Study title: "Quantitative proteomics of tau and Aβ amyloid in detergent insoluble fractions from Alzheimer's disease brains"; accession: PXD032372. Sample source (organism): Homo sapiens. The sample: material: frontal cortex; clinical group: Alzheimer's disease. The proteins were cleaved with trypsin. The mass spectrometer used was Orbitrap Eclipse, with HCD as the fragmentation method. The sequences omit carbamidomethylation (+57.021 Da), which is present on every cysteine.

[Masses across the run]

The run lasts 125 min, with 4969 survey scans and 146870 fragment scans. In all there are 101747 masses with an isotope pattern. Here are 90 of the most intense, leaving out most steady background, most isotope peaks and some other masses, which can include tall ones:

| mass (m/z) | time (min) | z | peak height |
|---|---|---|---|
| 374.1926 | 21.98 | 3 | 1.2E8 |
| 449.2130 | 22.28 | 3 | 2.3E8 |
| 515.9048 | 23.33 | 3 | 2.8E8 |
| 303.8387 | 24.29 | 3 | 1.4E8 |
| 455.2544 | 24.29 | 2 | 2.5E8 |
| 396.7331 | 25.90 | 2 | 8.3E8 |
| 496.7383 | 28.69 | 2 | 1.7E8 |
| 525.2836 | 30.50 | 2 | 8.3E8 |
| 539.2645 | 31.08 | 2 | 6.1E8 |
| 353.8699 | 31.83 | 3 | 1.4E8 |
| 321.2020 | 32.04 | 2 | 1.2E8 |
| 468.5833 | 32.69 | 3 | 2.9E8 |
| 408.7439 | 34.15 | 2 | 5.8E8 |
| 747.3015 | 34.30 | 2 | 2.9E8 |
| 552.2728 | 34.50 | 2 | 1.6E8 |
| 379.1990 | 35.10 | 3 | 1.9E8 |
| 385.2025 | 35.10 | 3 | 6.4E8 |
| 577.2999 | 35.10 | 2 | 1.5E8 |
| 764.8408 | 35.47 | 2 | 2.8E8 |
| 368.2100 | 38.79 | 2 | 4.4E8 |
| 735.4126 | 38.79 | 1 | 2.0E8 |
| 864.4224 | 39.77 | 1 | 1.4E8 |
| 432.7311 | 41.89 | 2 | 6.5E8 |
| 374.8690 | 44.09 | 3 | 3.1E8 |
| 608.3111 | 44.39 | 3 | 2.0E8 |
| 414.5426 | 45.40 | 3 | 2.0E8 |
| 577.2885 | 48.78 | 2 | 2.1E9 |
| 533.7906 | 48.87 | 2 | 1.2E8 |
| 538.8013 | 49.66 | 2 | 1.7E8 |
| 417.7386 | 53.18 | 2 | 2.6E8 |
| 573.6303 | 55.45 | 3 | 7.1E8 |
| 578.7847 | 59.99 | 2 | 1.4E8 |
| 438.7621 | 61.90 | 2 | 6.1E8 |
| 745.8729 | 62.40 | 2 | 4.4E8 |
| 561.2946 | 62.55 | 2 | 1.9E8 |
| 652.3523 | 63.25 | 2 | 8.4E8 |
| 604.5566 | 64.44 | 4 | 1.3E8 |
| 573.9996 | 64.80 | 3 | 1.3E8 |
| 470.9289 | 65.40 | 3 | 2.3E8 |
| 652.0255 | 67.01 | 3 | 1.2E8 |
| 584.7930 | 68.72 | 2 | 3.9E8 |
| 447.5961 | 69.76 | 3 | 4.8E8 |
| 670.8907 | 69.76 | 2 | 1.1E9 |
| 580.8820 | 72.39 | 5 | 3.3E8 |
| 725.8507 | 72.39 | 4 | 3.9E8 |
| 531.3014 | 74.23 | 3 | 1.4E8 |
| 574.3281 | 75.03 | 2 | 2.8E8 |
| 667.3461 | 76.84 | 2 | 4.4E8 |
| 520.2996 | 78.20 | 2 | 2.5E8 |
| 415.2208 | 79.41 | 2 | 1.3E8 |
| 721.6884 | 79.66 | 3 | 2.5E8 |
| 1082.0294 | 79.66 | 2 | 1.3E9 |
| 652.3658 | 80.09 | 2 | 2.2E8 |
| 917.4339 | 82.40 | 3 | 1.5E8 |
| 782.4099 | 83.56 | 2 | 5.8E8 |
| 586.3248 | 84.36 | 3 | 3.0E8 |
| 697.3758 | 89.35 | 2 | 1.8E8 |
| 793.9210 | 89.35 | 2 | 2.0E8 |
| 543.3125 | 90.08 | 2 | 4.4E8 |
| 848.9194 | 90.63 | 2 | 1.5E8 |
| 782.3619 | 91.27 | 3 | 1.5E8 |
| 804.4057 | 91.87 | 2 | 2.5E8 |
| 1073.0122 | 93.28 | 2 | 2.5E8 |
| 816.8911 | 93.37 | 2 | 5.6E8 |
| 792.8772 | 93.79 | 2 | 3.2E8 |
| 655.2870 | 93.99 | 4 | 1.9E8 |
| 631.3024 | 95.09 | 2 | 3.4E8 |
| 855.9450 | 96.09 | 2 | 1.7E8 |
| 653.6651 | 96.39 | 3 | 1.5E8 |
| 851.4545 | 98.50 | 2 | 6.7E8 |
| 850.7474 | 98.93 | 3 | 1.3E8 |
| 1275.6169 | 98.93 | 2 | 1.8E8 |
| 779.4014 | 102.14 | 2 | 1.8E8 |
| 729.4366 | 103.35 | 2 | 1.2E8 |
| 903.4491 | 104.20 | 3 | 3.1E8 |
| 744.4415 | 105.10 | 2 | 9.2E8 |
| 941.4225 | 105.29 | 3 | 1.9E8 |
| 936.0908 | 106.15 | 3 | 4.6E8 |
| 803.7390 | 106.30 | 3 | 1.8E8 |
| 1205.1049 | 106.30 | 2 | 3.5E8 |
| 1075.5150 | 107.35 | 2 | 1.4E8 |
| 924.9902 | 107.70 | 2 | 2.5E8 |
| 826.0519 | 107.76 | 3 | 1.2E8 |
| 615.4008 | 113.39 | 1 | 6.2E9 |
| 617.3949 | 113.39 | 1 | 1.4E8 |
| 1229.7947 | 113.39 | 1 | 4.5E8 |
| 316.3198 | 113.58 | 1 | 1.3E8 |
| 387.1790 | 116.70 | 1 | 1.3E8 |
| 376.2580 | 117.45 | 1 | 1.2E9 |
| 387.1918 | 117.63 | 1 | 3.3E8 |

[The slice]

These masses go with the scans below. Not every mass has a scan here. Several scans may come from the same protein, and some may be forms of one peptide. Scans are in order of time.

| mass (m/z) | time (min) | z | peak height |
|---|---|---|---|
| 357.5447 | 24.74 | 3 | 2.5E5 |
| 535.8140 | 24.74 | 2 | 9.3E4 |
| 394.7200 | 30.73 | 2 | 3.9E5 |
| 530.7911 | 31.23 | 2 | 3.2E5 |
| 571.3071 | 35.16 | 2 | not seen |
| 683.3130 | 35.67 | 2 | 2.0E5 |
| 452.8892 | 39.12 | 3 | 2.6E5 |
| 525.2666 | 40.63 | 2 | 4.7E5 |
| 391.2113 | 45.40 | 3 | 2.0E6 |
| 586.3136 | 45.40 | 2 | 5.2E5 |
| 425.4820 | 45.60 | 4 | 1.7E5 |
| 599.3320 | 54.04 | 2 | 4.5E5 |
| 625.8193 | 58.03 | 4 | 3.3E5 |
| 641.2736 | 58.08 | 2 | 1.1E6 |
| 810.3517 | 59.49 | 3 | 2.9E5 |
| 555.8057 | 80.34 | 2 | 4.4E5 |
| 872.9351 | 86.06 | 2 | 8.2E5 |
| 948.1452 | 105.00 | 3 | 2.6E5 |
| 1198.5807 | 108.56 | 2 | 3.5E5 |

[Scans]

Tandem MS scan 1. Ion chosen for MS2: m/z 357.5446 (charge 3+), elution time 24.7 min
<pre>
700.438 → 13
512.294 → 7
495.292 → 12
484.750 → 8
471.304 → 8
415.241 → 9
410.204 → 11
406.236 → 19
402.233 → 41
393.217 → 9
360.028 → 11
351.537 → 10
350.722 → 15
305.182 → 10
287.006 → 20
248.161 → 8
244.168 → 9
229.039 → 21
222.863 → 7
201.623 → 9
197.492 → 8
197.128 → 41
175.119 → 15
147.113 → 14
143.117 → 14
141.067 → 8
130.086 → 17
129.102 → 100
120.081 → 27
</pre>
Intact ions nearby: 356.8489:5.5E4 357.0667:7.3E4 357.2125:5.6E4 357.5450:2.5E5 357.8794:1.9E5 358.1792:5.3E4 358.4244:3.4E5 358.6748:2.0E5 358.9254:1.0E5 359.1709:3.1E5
Putative peptide: QLEGLKPGTK
Confidence in the match: near certain, 99%
Source protein: Pogo transposable element with ZNF domain (POGZ, Q7Z3K3)
Peak annotations: 129.102 -> y1-H2O; 130.086 -> y1-NH3; 147.113 -> y1; 201.623 -> y4^2; 248.161 -> y2; 305.182 -> y3; 350.722 -> y7^2; 351.537 -> p-H2O^3; 402.233 -> y4; 406.236 -> y8-H2O^2; 410.204 -> b4-H2O; 415.241 -> y8^2; 700.438 -> y7

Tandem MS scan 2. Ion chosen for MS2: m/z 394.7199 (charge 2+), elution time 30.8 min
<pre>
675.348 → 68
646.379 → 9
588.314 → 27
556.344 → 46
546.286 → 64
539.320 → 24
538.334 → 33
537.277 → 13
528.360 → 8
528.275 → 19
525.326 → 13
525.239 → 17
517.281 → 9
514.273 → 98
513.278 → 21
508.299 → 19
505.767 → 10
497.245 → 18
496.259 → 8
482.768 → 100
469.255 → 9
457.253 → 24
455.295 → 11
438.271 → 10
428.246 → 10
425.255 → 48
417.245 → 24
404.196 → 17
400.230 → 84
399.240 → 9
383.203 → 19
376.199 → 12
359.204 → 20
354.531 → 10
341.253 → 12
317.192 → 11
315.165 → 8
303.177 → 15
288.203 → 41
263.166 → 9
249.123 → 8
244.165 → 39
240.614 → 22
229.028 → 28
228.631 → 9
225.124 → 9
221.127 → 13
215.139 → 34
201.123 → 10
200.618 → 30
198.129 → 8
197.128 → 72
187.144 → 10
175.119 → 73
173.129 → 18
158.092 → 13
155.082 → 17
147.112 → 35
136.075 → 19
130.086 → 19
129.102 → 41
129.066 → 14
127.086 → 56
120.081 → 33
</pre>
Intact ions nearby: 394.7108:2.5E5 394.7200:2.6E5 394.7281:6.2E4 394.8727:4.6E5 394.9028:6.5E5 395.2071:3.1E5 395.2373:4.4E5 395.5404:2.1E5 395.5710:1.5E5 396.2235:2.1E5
Putative peptide: LSALCPK
Confidence in the match: very likely, 90%
Source protein: MORC family CW-type zinc finger protein 3 (MORC3, Q14149)
Peak annotations: 129.102 -> y1-H2O; 130.086 -> y1-NH3; 147.112 -> y1; 173.129 -> a2; 201.123 -> b2; 244.165 -> y2; 404.196 -> y3; 517.281 -> y4; 588.314 -> y5; 675.348 -> y6
Further peaks fit a co-eluting peptide: KLVNTINPGAR/3 at m/z 394.90, with 175.119 -> y1; 303.177 -> y3; 341.253 -> b3; 400.230 -> y4; 455.295 -> b4; 514.273 -> y5; 556.344 -> b5

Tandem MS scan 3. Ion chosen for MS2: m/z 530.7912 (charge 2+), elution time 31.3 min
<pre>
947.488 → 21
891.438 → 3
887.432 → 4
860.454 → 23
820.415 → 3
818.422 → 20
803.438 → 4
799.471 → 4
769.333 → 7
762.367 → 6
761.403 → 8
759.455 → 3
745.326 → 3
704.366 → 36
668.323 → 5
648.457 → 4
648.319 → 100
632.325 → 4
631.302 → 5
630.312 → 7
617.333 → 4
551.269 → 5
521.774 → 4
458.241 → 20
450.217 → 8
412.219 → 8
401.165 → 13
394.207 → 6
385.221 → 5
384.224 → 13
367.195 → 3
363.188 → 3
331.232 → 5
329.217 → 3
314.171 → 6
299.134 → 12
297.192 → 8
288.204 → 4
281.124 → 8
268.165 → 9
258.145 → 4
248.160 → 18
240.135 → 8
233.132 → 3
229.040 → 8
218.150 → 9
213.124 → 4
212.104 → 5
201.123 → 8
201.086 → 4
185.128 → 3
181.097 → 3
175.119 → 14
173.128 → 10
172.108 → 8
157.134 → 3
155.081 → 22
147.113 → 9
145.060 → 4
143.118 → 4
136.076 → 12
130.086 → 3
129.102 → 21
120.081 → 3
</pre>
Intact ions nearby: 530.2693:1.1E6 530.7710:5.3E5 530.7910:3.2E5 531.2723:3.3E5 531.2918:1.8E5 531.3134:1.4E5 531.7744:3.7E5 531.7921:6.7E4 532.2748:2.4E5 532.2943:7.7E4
Putative peptide: LSGVSSNIQR
Confidence in the match: near certain, 99%
Source protein: Rho GTPase-activating protein 33 (ARHGAP33, O14559)
Peak annotations: 173.128 -> a2; 175.119 -> y1; 201.123 -> b2; 240.135 -> b3-H2O; 258.145 -> b3; 617.333 -> y5; 704.366 -> y6; 803.438 -> y7; 860.454 -> y8; 947.488 -> y9
Further peaks fit a co-eluting peptide: SGPGLPTSDTK/2 at m/z 530.27, with 145.060 -> b2; 147.113 -> y1; 248.160 -> y2; 299.134 -> b4; 363.188 -> y3; 412.219 -> b5; 450.217 -> y4; 551.269 -> y5; 648.319 -> y6; 761.403 -> y7; 818.422 -> y8

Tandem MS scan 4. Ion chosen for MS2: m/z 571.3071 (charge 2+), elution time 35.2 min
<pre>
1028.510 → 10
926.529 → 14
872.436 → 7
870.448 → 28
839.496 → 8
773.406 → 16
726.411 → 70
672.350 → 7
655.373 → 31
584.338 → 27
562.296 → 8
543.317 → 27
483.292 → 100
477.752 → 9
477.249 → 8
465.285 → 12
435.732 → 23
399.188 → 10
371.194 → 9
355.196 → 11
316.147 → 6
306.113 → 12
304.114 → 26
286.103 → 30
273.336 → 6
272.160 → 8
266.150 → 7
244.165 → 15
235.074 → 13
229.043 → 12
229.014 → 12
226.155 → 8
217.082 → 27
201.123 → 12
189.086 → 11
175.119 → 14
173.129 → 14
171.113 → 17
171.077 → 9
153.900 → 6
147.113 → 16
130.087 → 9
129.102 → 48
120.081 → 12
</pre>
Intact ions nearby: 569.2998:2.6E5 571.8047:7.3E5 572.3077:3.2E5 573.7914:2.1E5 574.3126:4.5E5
Putative peptide: LGTPTEPTTPK
Confidence in the match: near certain, 99%
Source protein: Rho GTPase-activating protein 33 (ARHGAP33, O14559)
Peak annotations: 129.102 -> y1-H2O; 130.087 -> y1-NH3; 147.113 -> y1; 171.113 -> b2; 226.155 -> y2-H2O; 244.165 -> y2; 272.160 -> b3; 435.732 -> y8^2; 477.249 -> y9-H2O^2; 477.752 -> y9-NH3^2; 543.317 -> y5; 562.296 -> p-H2O^2; 672.350 -> y6; 773.406 -> y7; 870.448 -> y8; 1028.510 -> y10
Further peaks fit a co-eluting peptide: TDSLAATPPAAK/2 at m/z 571.80, with 217.082 -> b2; 304.114 -> b3; 483.292 -> y5; 584.338 -> y6; 655.373 -> y7; 726.411 -> y8; 839.496 -> y9; 926.529 -> y10

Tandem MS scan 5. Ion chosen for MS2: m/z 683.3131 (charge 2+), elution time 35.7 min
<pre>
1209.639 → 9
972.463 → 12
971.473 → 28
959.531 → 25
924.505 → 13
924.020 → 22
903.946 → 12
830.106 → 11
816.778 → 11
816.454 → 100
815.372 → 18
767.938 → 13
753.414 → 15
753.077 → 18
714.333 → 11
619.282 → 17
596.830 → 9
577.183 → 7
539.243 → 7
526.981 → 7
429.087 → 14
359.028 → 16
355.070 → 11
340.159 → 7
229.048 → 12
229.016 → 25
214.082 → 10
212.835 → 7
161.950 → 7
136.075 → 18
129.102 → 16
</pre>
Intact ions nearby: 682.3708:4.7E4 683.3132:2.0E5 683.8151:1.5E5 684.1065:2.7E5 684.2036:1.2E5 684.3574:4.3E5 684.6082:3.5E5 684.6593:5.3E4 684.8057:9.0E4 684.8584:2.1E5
Putative peptide: GSSYGVTSTESYK
Confidence in the match: very likely, 90%
Source protein: RNA-binding protein 10 (RBM10, P98175)
Peak annotations: 129.102 -> y1-H2O; 136.075 -> immonium Y; 214.082 -> b3-H2O; 714.333 -> y6; 815.372 -> y7; 971.473 -> y9

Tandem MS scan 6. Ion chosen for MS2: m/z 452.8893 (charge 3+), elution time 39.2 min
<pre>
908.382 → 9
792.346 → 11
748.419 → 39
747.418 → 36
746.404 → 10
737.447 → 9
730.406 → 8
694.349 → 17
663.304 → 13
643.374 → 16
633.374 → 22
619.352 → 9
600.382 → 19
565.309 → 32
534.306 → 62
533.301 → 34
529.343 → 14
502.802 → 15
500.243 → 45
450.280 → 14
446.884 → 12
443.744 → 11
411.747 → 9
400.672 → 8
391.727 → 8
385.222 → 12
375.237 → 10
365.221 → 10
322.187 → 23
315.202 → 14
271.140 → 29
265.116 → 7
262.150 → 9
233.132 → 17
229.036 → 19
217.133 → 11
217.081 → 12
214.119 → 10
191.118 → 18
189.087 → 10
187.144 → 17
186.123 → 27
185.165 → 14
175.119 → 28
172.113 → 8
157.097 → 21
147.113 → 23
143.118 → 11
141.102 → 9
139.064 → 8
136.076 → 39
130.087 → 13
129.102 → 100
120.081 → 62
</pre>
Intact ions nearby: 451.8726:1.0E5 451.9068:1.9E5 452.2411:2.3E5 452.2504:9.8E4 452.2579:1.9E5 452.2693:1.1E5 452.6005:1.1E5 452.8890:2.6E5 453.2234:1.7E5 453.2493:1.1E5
Putative peptide: DRLDYEDKFR
Confidence in the match: near certain, 99%
Source protein: Liprin-beta-1 (PPFIBP1, Q86W92)
Peak annotations: 120.081 -> immonium F; 136.076 -> immonium Y; 175.119 -> y1; 217.133 -> y3-NH3^2; 322.187 -> y2; 385.222 -> b3; 446.884 -> p-H2O^3; 450.280 -> y3; 500.243 -> b4; 565.309 -> y4; 663.304 -> b5; 694.349 -> y5; 792.346 -> b6

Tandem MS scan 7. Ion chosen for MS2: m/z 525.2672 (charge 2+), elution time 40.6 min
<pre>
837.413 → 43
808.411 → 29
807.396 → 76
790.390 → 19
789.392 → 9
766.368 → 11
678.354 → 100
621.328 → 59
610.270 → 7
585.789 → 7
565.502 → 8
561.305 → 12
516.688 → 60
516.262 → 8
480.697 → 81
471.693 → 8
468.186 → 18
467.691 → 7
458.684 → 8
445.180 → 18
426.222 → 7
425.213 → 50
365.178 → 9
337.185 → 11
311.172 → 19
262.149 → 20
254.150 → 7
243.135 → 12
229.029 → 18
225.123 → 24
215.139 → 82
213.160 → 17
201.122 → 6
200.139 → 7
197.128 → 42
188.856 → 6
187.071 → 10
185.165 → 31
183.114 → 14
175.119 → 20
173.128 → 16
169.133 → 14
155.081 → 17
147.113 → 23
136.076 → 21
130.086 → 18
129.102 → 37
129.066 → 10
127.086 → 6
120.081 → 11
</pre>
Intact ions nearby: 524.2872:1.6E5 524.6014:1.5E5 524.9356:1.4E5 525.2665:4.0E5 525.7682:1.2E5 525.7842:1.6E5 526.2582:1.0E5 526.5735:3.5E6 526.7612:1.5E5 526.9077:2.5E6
Putative peptide: ELEGPVYSR
Confidence in the match: near certain, 99%
Source protein: SLIT-ROBO Rho GTPase-activating protein 2 (SRGAP2, O75044)
Peak annotations: 127.086 -> internal-GP-CO; 136.076 -> immonium Y; 155.081 -> internal-GP; 169.133 -> internal-PV-CO; 175.119 -> y1; 187.071 -> internal-EG; 197.128 -> internal-PV; 215.139 -> a2; 225.123 -> b2-H2O; 243.135 -> b2; 254.150 -> internal-GPV; 262.149 -> y2; 311.172 -> y5^2; 425.213 -> y3; 516.262 -> p-H2O^2; 621.328 -> y5; 678.354 -> y6; 789.392 -> y7-H2O; 807.396 -> y7

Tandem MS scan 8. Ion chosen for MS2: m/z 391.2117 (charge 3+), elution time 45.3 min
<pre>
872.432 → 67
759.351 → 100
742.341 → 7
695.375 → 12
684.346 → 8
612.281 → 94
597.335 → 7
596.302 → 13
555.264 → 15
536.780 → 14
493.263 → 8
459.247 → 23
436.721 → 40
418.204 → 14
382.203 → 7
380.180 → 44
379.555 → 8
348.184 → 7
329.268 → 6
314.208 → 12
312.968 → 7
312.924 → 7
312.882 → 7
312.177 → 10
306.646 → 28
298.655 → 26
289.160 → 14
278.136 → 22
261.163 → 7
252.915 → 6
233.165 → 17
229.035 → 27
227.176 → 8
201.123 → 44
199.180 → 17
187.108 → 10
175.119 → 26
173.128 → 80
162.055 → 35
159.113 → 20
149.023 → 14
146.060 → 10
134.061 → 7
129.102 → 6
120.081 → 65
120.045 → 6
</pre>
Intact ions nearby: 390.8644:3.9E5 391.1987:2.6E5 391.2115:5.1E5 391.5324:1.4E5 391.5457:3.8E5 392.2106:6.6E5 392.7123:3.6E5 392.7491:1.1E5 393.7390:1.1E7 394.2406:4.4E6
Putative peptide: VSILFGHENR
Confidence in the match: near certain, 99%
Source protein: Guanine nucleotide-binding protein subunit beta-5 (GNB5, O14775)
Peak annotations: 120.081 -> immonium F; 159.113 -> a2; 173.128 -> internal-SI-CO; 175.119 -> y1; 187.108 -> b2; 199.180 -> internal-IL-CO; 201.123 -> internal-SI; 227.176 -> internal-IL; 278.136 -> y4^2; 289.160 -> y2; 306.646 -> y5^2; 314.208 -> internal-SIL; 380.180 -> y6^2; 418.204 -> y3; 436.721 -> y7^2; 493.263 -> y8^2; 536.780 -> y9^2; 555.264 -> y4; 612.281 -> y5; 759.351 -> y6; 872.432 -> y7

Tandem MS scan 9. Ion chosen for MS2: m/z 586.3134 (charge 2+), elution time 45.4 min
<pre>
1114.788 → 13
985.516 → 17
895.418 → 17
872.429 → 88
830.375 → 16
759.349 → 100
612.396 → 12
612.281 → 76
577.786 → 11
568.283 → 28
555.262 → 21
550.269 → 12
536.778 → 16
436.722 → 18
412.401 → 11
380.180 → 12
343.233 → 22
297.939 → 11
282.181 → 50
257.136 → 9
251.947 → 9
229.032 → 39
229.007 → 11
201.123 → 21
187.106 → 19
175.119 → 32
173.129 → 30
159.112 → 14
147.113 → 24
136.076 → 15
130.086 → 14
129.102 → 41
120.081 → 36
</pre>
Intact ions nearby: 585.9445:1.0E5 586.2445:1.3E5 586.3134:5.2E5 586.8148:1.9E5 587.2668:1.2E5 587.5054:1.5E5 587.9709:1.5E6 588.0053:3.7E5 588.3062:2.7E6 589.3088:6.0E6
The same neutral mass as scan 8, in a different charge state and at about the same time. The peaks in common include that scan's y1, y4, y5, y6, y6^2, y7, y7^2 and y9^2.
Putative peptide: VSILFGHENR
Confidence in the match: near certain, 99%
Source protein: Guanine nucleotide-binding protein subunit beta-5 (GNB5, O14775)
Peak annotations: 120.081 -> immonium F; 159.112 -> a2; 173.129 -> internal-SI-CO; 175.119 -> y1; 187.106 -> b2; 201.123 -> internal-SI; 282.181 -> b3-H2O; 380.180 -> y6^2; 436.722 -> y7^2; 536.778 -> y9^2; 555.262 -> y4; 612.281 -> y5; 759.349 -> y6; 872.429 -> y7; 985.516 -> y8

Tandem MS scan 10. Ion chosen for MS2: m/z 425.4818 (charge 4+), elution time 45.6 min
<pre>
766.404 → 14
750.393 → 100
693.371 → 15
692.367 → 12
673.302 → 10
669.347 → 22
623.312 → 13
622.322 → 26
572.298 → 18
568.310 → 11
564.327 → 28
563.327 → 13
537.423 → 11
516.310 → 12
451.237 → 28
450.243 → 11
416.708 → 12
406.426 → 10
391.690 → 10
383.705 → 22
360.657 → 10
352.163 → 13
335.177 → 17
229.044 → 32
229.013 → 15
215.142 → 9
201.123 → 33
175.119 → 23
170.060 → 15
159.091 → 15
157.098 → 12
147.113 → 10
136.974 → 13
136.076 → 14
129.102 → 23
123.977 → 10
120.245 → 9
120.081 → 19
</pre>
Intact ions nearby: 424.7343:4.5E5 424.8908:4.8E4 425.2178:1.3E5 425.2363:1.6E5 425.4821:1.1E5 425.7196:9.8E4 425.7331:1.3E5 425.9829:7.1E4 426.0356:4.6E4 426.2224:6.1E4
Putative peptide: VHDVIQQLPPPHYR
Confidence in the match: near certain, 99%
Source protein: Rho GTPase-activating protein 33 (ARHGAP33, O14559)
Peak annotations: 136.076 -> immonium Y; 175.119 -> y1; 335.177 -> y5^2; 352.163 -> b3; 383.705 -> y6^2; 451.237 -> b4; 568.310 -> y9^2; 572.298 -> y4; 669.347 -> y5; 692.367 -> b6; 766.404 -> y6

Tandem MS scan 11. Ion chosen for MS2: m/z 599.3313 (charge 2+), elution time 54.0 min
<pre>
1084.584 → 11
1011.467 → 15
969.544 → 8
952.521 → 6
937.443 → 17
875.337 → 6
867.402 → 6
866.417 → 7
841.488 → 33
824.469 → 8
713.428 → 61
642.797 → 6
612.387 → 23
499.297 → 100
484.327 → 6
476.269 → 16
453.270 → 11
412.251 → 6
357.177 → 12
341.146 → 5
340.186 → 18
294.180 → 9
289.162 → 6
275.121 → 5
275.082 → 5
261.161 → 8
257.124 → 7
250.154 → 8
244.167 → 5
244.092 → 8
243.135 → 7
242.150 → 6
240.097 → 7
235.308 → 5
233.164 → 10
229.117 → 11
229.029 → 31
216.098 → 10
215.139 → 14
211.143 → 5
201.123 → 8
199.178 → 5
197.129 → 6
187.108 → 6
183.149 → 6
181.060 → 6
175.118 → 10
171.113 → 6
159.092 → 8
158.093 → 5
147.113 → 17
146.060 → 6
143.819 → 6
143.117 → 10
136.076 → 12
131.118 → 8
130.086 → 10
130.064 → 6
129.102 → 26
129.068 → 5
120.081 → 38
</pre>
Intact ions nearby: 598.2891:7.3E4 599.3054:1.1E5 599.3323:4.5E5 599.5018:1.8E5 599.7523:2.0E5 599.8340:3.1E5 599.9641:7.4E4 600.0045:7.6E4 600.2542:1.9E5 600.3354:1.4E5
Putative peptide: LDQQTLPLGGR
Confidence in the match: near certain, 99%
Source protein: RNA-binding protein 10 (RBM10, P98175)
Peak annotations: 143.117 -> internal-LG-CO; 158.093 -> y1-NH3; 171.113 -> internal-LG; 175.118 -> y1; 183.149 -> internal-LP-CO; 197.129 -> internal-TL-H2O; 201.123 -> a2; 211.143 -> internal-LP; 215.139 -> internal-TL; 216.098 -> internal-DQ-CO; 229.117 -> b2; 244.092 -> internal-DQ; 250.154 -> y5^2; 257.124 -> internal-QQ; 289.162 -> y3; 357.177 -> b3; 476.269 -> y9-H2O^2; 499.297 -> y5; 612.387 -> y6; 713.428 -> y7; 824.469 -> y8-NH3; 841.488 -> y8; 952.521 -> y9-NH3; 969.544 -> y9; 1084.584 -> y10

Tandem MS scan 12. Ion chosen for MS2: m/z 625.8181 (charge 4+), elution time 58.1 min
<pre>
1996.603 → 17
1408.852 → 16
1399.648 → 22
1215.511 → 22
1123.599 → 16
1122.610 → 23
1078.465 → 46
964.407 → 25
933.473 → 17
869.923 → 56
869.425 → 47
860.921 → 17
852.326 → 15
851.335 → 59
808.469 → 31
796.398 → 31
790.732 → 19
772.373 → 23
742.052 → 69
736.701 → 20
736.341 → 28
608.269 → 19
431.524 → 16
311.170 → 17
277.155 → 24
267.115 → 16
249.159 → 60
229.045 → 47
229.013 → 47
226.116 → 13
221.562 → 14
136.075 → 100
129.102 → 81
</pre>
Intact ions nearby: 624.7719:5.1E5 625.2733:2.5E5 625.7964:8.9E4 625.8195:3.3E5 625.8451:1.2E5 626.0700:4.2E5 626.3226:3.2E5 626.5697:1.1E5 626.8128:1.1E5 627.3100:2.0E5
Putative peptide: IYSGTIKPQLAIHNIN(+0.98)GNCTER
Confidence in the match: likely, 70%
Alternative assignments: IYSGTIKPQLAIHNINGN(+0.98)CTER [long shot, 15%]
Source protein: Ribosome-releasing factor 2, mitochondrial (GFM2, Q969S9)
Peak annotations (top candidate): 136.075 -> immonium Y; 249.159 -> a2; 277.155 -> b2; 608.269 -> y10^2; 742.052 -> y20^3; 796.398 -> y21^3; 851.335 -> y7; 860.921 -> y15-NH3^2; 869.425 -> y15^2; 869.923 -> y15^2 isotope; 933.473 -> y16^2; 964.407 -> y8; 1078.465 -> y9; 1215.511 -> y10; 1399.648 -> y12

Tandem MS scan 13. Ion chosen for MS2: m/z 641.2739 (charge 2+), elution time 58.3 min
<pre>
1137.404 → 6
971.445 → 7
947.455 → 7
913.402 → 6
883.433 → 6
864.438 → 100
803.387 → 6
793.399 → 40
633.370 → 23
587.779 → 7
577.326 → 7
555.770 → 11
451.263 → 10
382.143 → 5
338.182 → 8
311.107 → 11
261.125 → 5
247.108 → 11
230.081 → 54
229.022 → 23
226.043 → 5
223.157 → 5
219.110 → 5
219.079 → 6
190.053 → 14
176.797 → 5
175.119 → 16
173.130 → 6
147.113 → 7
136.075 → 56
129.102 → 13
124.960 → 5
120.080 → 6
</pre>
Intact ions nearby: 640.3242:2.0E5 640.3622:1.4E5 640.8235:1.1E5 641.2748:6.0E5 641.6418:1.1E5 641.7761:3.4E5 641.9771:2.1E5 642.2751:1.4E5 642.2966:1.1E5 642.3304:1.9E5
Putative peptide: no peptide assigned

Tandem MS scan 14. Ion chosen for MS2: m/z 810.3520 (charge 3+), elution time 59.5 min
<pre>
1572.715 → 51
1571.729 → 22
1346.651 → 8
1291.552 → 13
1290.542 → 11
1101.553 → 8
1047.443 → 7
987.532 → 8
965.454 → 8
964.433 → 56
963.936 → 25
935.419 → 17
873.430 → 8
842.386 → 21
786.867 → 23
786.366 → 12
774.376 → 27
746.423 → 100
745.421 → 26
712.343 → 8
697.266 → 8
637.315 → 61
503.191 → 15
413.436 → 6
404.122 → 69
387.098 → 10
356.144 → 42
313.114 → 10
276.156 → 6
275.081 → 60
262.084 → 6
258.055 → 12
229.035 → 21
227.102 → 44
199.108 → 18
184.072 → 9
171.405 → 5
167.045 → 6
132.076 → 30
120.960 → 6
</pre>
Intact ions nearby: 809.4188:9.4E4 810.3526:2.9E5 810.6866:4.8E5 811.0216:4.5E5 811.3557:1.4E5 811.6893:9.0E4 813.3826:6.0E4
Putative peptide: NCEVPEEPEDEDLVHPTYEK
Confidence in the match: very likely, 90%
Source protein: MORC family CW-type zinc finger protein 3 (MORC3, Q14149)
Peak annotations: 258.055 -> b2-NH3; 275.081 -> b2; 276.156 -> y2; 356.144 -> internal-PEE; 387.098 -> b3-NH3; 404.122 -> b3; 503.191 -> b4; 637.315 -> y5; 697.266 -> internal-PEEPED; 774.376 -> y6; 786.366 -> y13^2; 842.386 -> y14-NH3^2; 873.430 -> y7; 963.936 -> y16^2; 964.433 -> y16^2 isotope; 1101.553 -> y9; 1571.729 -> y13

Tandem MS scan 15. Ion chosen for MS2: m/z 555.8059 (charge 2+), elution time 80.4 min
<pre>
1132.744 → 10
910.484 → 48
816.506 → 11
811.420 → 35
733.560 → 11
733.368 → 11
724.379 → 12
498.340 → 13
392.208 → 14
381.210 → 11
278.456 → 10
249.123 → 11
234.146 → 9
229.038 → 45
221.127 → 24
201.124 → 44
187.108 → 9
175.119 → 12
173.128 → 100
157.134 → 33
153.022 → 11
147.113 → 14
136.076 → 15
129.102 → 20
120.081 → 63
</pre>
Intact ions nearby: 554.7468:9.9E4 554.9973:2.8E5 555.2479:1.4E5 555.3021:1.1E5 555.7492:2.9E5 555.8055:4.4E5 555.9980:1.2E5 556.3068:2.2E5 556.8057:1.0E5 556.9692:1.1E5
Putative peptide: SIVSTLESFK
Confidence in the match: very likely, 90%
Source protein: Katanin p60 ATPase-containing subunit A-like 1 (KATNAL1, Q9BW62)
Peak annotations: 120.081 -> immonium F; 129.102 -> y1-H2O; 147.113 -> y1; 173.128 -> a2; 187.108 -> internal-VS; 201.124 -> b2; 381.210 -> y3; 724.379 -> y6; 811.420 -> y7; 910.484 -> y8

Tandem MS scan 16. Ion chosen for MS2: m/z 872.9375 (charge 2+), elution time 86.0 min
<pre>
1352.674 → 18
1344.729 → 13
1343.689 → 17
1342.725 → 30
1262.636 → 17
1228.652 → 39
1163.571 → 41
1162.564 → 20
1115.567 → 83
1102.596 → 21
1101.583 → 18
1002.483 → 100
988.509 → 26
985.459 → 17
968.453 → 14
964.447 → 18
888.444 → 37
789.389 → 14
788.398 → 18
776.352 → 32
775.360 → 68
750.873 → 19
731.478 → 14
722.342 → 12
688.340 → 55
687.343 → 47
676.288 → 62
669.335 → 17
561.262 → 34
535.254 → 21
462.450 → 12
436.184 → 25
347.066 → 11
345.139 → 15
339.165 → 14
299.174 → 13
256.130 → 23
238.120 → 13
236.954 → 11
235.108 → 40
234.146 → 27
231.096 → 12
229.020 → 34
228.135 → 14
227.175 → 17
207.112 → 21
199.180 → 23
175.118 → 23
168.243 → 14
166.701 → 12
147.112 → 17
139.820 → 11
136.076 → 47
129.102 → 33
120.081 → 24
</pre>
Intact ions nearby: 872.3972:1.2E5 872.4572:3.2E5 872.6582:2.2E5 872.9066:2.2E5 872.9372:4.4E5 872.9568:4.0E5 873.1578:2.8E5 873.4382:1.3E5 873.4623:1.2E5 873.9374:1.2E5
Putative peptide: ATTENLLNLVDQEER
Confidence in the match: near certain, 99%
Source protein: TGF-beta-activated kinase 1 and MAP3K7-binding protein 3 (TAB3, Q8N5C8)
Peak annotations: 175.118 -> y1; 256.130 -> b3-H2O; 345.139 -> internal-TEN; 561.262 -> y4; 676.288 -> y5; 775.360 -> y6; 888.444 -> y7; 985.459 -> y8-NH3; 1002.483 -> y8; 1115.567 -> y9; 1228.652 -> y10

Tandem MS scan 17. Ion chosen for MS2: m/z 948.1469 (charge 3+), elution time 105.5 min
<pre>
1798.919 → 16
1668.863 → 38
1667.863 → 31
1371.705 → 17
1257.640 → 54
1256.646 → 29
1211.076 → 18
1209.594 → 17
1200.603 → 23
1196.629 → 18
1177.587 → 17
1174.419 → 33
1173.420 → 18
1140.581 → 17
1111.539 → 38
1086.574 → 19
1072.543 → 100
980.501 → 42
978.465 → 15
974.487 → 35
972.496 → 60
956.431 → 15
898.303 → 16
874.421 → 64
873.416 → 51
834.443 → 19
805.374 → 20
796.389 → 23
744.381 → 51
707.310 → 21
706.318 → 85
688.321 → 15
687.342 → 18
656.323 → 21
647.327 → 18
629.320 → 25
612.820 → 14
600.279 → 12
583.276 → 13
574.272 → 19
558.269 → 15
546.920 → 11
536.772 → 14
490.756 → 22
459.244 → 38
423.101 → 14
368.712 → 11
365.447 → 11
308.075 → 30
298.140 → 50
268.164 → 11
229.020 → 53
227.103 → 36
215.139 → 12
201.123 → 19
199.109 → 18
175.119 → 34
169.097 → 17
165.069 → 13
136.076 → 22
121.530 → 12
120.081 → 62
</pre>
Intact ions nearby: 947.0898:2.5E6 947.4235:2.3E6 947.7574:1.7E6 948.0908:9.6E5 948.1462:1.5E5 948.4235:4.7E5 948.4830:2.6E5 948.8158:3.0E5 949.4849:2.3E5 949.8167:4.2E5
Putative peptide: THLSEEVLAMLSASSTLPAVVPAGCSSK
Confidence in the match: very likely, 90%
Source protein: Pogo transposable element with ZNF domain (POGZ, Q7Z3K3)
Peak annotations: 268.164 -> internal-PAV; 490.756 -> b9^2; 536.772 -> y11^2; 612.820 -> b11^2; 647.327 -> b12-H2O^2; 656.323 -> b12^2; 688.321 -> y7-H2O; 706.318 -> y7; 796.389 -> b7; 805.374 -> y8; 980.501 -> b9; 1072.543 -> y11; 1111.539 -> b10
Further peaks fit a co-eluting peptide: M(+15.99)CDPGM(+15.99)TAFEPEALGNLVEGLDFHR/3 at m/z 946.75, with 175.119 -> y1; 308.075 -> b2; 423.101 -> b3; 459.244 -> y3; 574.272 -> y4; 744.381 -> y6; 873.416 -> y7

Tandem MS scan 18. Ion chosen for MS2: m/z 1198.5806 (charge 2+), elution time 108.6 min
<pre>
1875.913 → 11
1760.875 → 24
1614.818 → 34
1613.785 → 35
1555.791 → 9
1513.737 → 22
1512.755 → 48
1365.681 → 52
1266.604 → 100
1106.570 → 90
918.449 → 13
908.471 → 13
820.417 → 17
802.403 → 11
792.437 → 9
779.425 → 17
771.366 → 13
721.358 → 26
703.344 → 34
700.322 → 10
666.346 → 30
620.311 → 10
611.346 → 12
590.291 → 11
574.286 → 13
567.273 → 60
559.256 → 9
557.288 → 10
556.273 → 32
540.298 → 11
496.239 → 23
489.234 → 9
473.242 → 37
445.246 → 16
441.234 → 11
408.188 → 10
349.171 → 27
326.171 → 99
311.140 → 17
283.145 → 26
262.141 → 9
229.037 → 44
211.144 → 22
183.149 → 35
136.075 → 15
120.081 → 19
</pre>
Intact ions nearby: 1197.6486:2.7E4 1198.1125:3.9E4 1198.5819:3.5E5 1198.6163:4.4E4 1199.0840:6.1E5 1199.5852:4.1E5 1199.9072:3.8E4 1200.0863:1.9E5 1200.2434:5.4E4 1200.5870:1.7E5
Putative peptide: FYPLDFTFVCPTEIVAFSDK
Confidence in the match: near certain, 99%
Source protein: Thioredoxin-dependent peroxide reductase, mitochondrial (PRDX3, P30048)
Peak annotations: 120.081 -> immonium F; 136.075 -> immonium Y; 183.149 -> internal-PL-CO; 211.144 -> internal-PL; 262.141 -> y2; 283.145 -> a2; 311.140 -> b2; 326.171 -> internal-PLD; 349.171 -> y3; 408.188 -> b3; 441.234 -> internal-PTEI; 473.242 -> internal-PLDF; 489.234 -> internal-YPLD; 496.239 -> y4; 567.273 -> y5; 574.286 -> internal-PLDFT; 666.346 -> y6; 721.358 -> internal-PLDFTF; 779.425 -> y7; 908.471 -> y8; 1106.570 -> y10; 1266.604 -> y11; 1365.681 -> y12; 1512.755 -> y13; 1613.785 -> y14; 1760.875 -> y15; 1875.913 -> y16

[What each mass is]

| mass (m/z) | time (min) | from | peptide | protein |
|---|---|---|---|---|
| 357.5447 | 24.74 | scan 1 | QLEGLKPGTK | POGZ |
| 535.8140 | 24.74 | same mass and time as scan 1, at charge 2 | QLEGLKPGTK | POGZ |
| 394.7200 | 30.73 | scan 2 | LSALCPK | MORC3 |
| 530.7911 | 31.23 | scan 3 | LSGVSSNIQR | ARHGAP33 |
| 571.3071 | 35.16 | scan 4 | LGTPTEPTTPK | ARHGAP33 |
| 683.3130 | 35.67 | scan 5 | GSSYGVTSTESYK | RBM10 |
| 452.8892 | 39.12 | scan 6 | DRLDYEDKFR | PPFIBP1 |
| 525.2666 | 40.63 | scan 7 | ELEGPVYSR | SRGAP2 |
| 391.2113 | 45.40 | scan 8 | VSILFGHENR | GNB5 |
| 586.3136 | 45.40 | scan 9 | VSILFGHENR | GNB5 |
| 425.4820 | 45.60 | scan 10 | VHDVIQQLPPPHYR | ARHGAP33 |
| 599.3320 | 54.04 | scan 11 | LDQQTLPLGGR | RBM10 |
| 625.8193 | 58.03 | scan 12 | IYSGTIKPQLAIHNIN(+0.98)GNCTER (site uncertain) | GFM2 |
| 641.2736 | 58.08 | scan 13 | unassigned | - |
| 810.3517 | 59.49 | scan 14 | NCEVPEEPEDEDLVHPTYEK | MORC3 |
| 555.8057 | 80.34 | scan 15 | SIVSTLESFK | KATNAL1 |
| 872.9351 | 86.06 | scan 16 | ATTENLLNLVDQEER | TAB3 |
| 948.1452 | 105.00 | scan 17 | THLSEEVLAMLSASSTLPAVVPAGCSSK | POGZ |
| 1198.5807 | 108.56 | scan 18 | FYPLDFTFVCPTEIVAFSDK | PRDX3 |

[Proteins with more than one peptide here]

- Scans 1 and 17: 2 peptides of Pogo transposable element with ZNF domain (POGZ, Q7Z3K3). These scans cover residues 678-687 and 1233-1260 of its 1410 residues.
- Scans 2 and 14: 2 peptides of MORC family CW-type zinc finger protein 3 (MORC3, Q14149). These scans cover residues 11-17 and 445-464 of its 939 residues.
- Scans 3, 4 and 10: 3 peptides of Rho GTPase-activating protein 33 (ARHGAP33, O14559). These scans cover residues 351-360, 425-438 and 556-566 of its 1287 residues.
- Scans 5 and 11: 2 peptides of RNA-binding protein 10 (RBM10, P98175). These scans cover residues 253-263 and 903-915 of its 930 residues.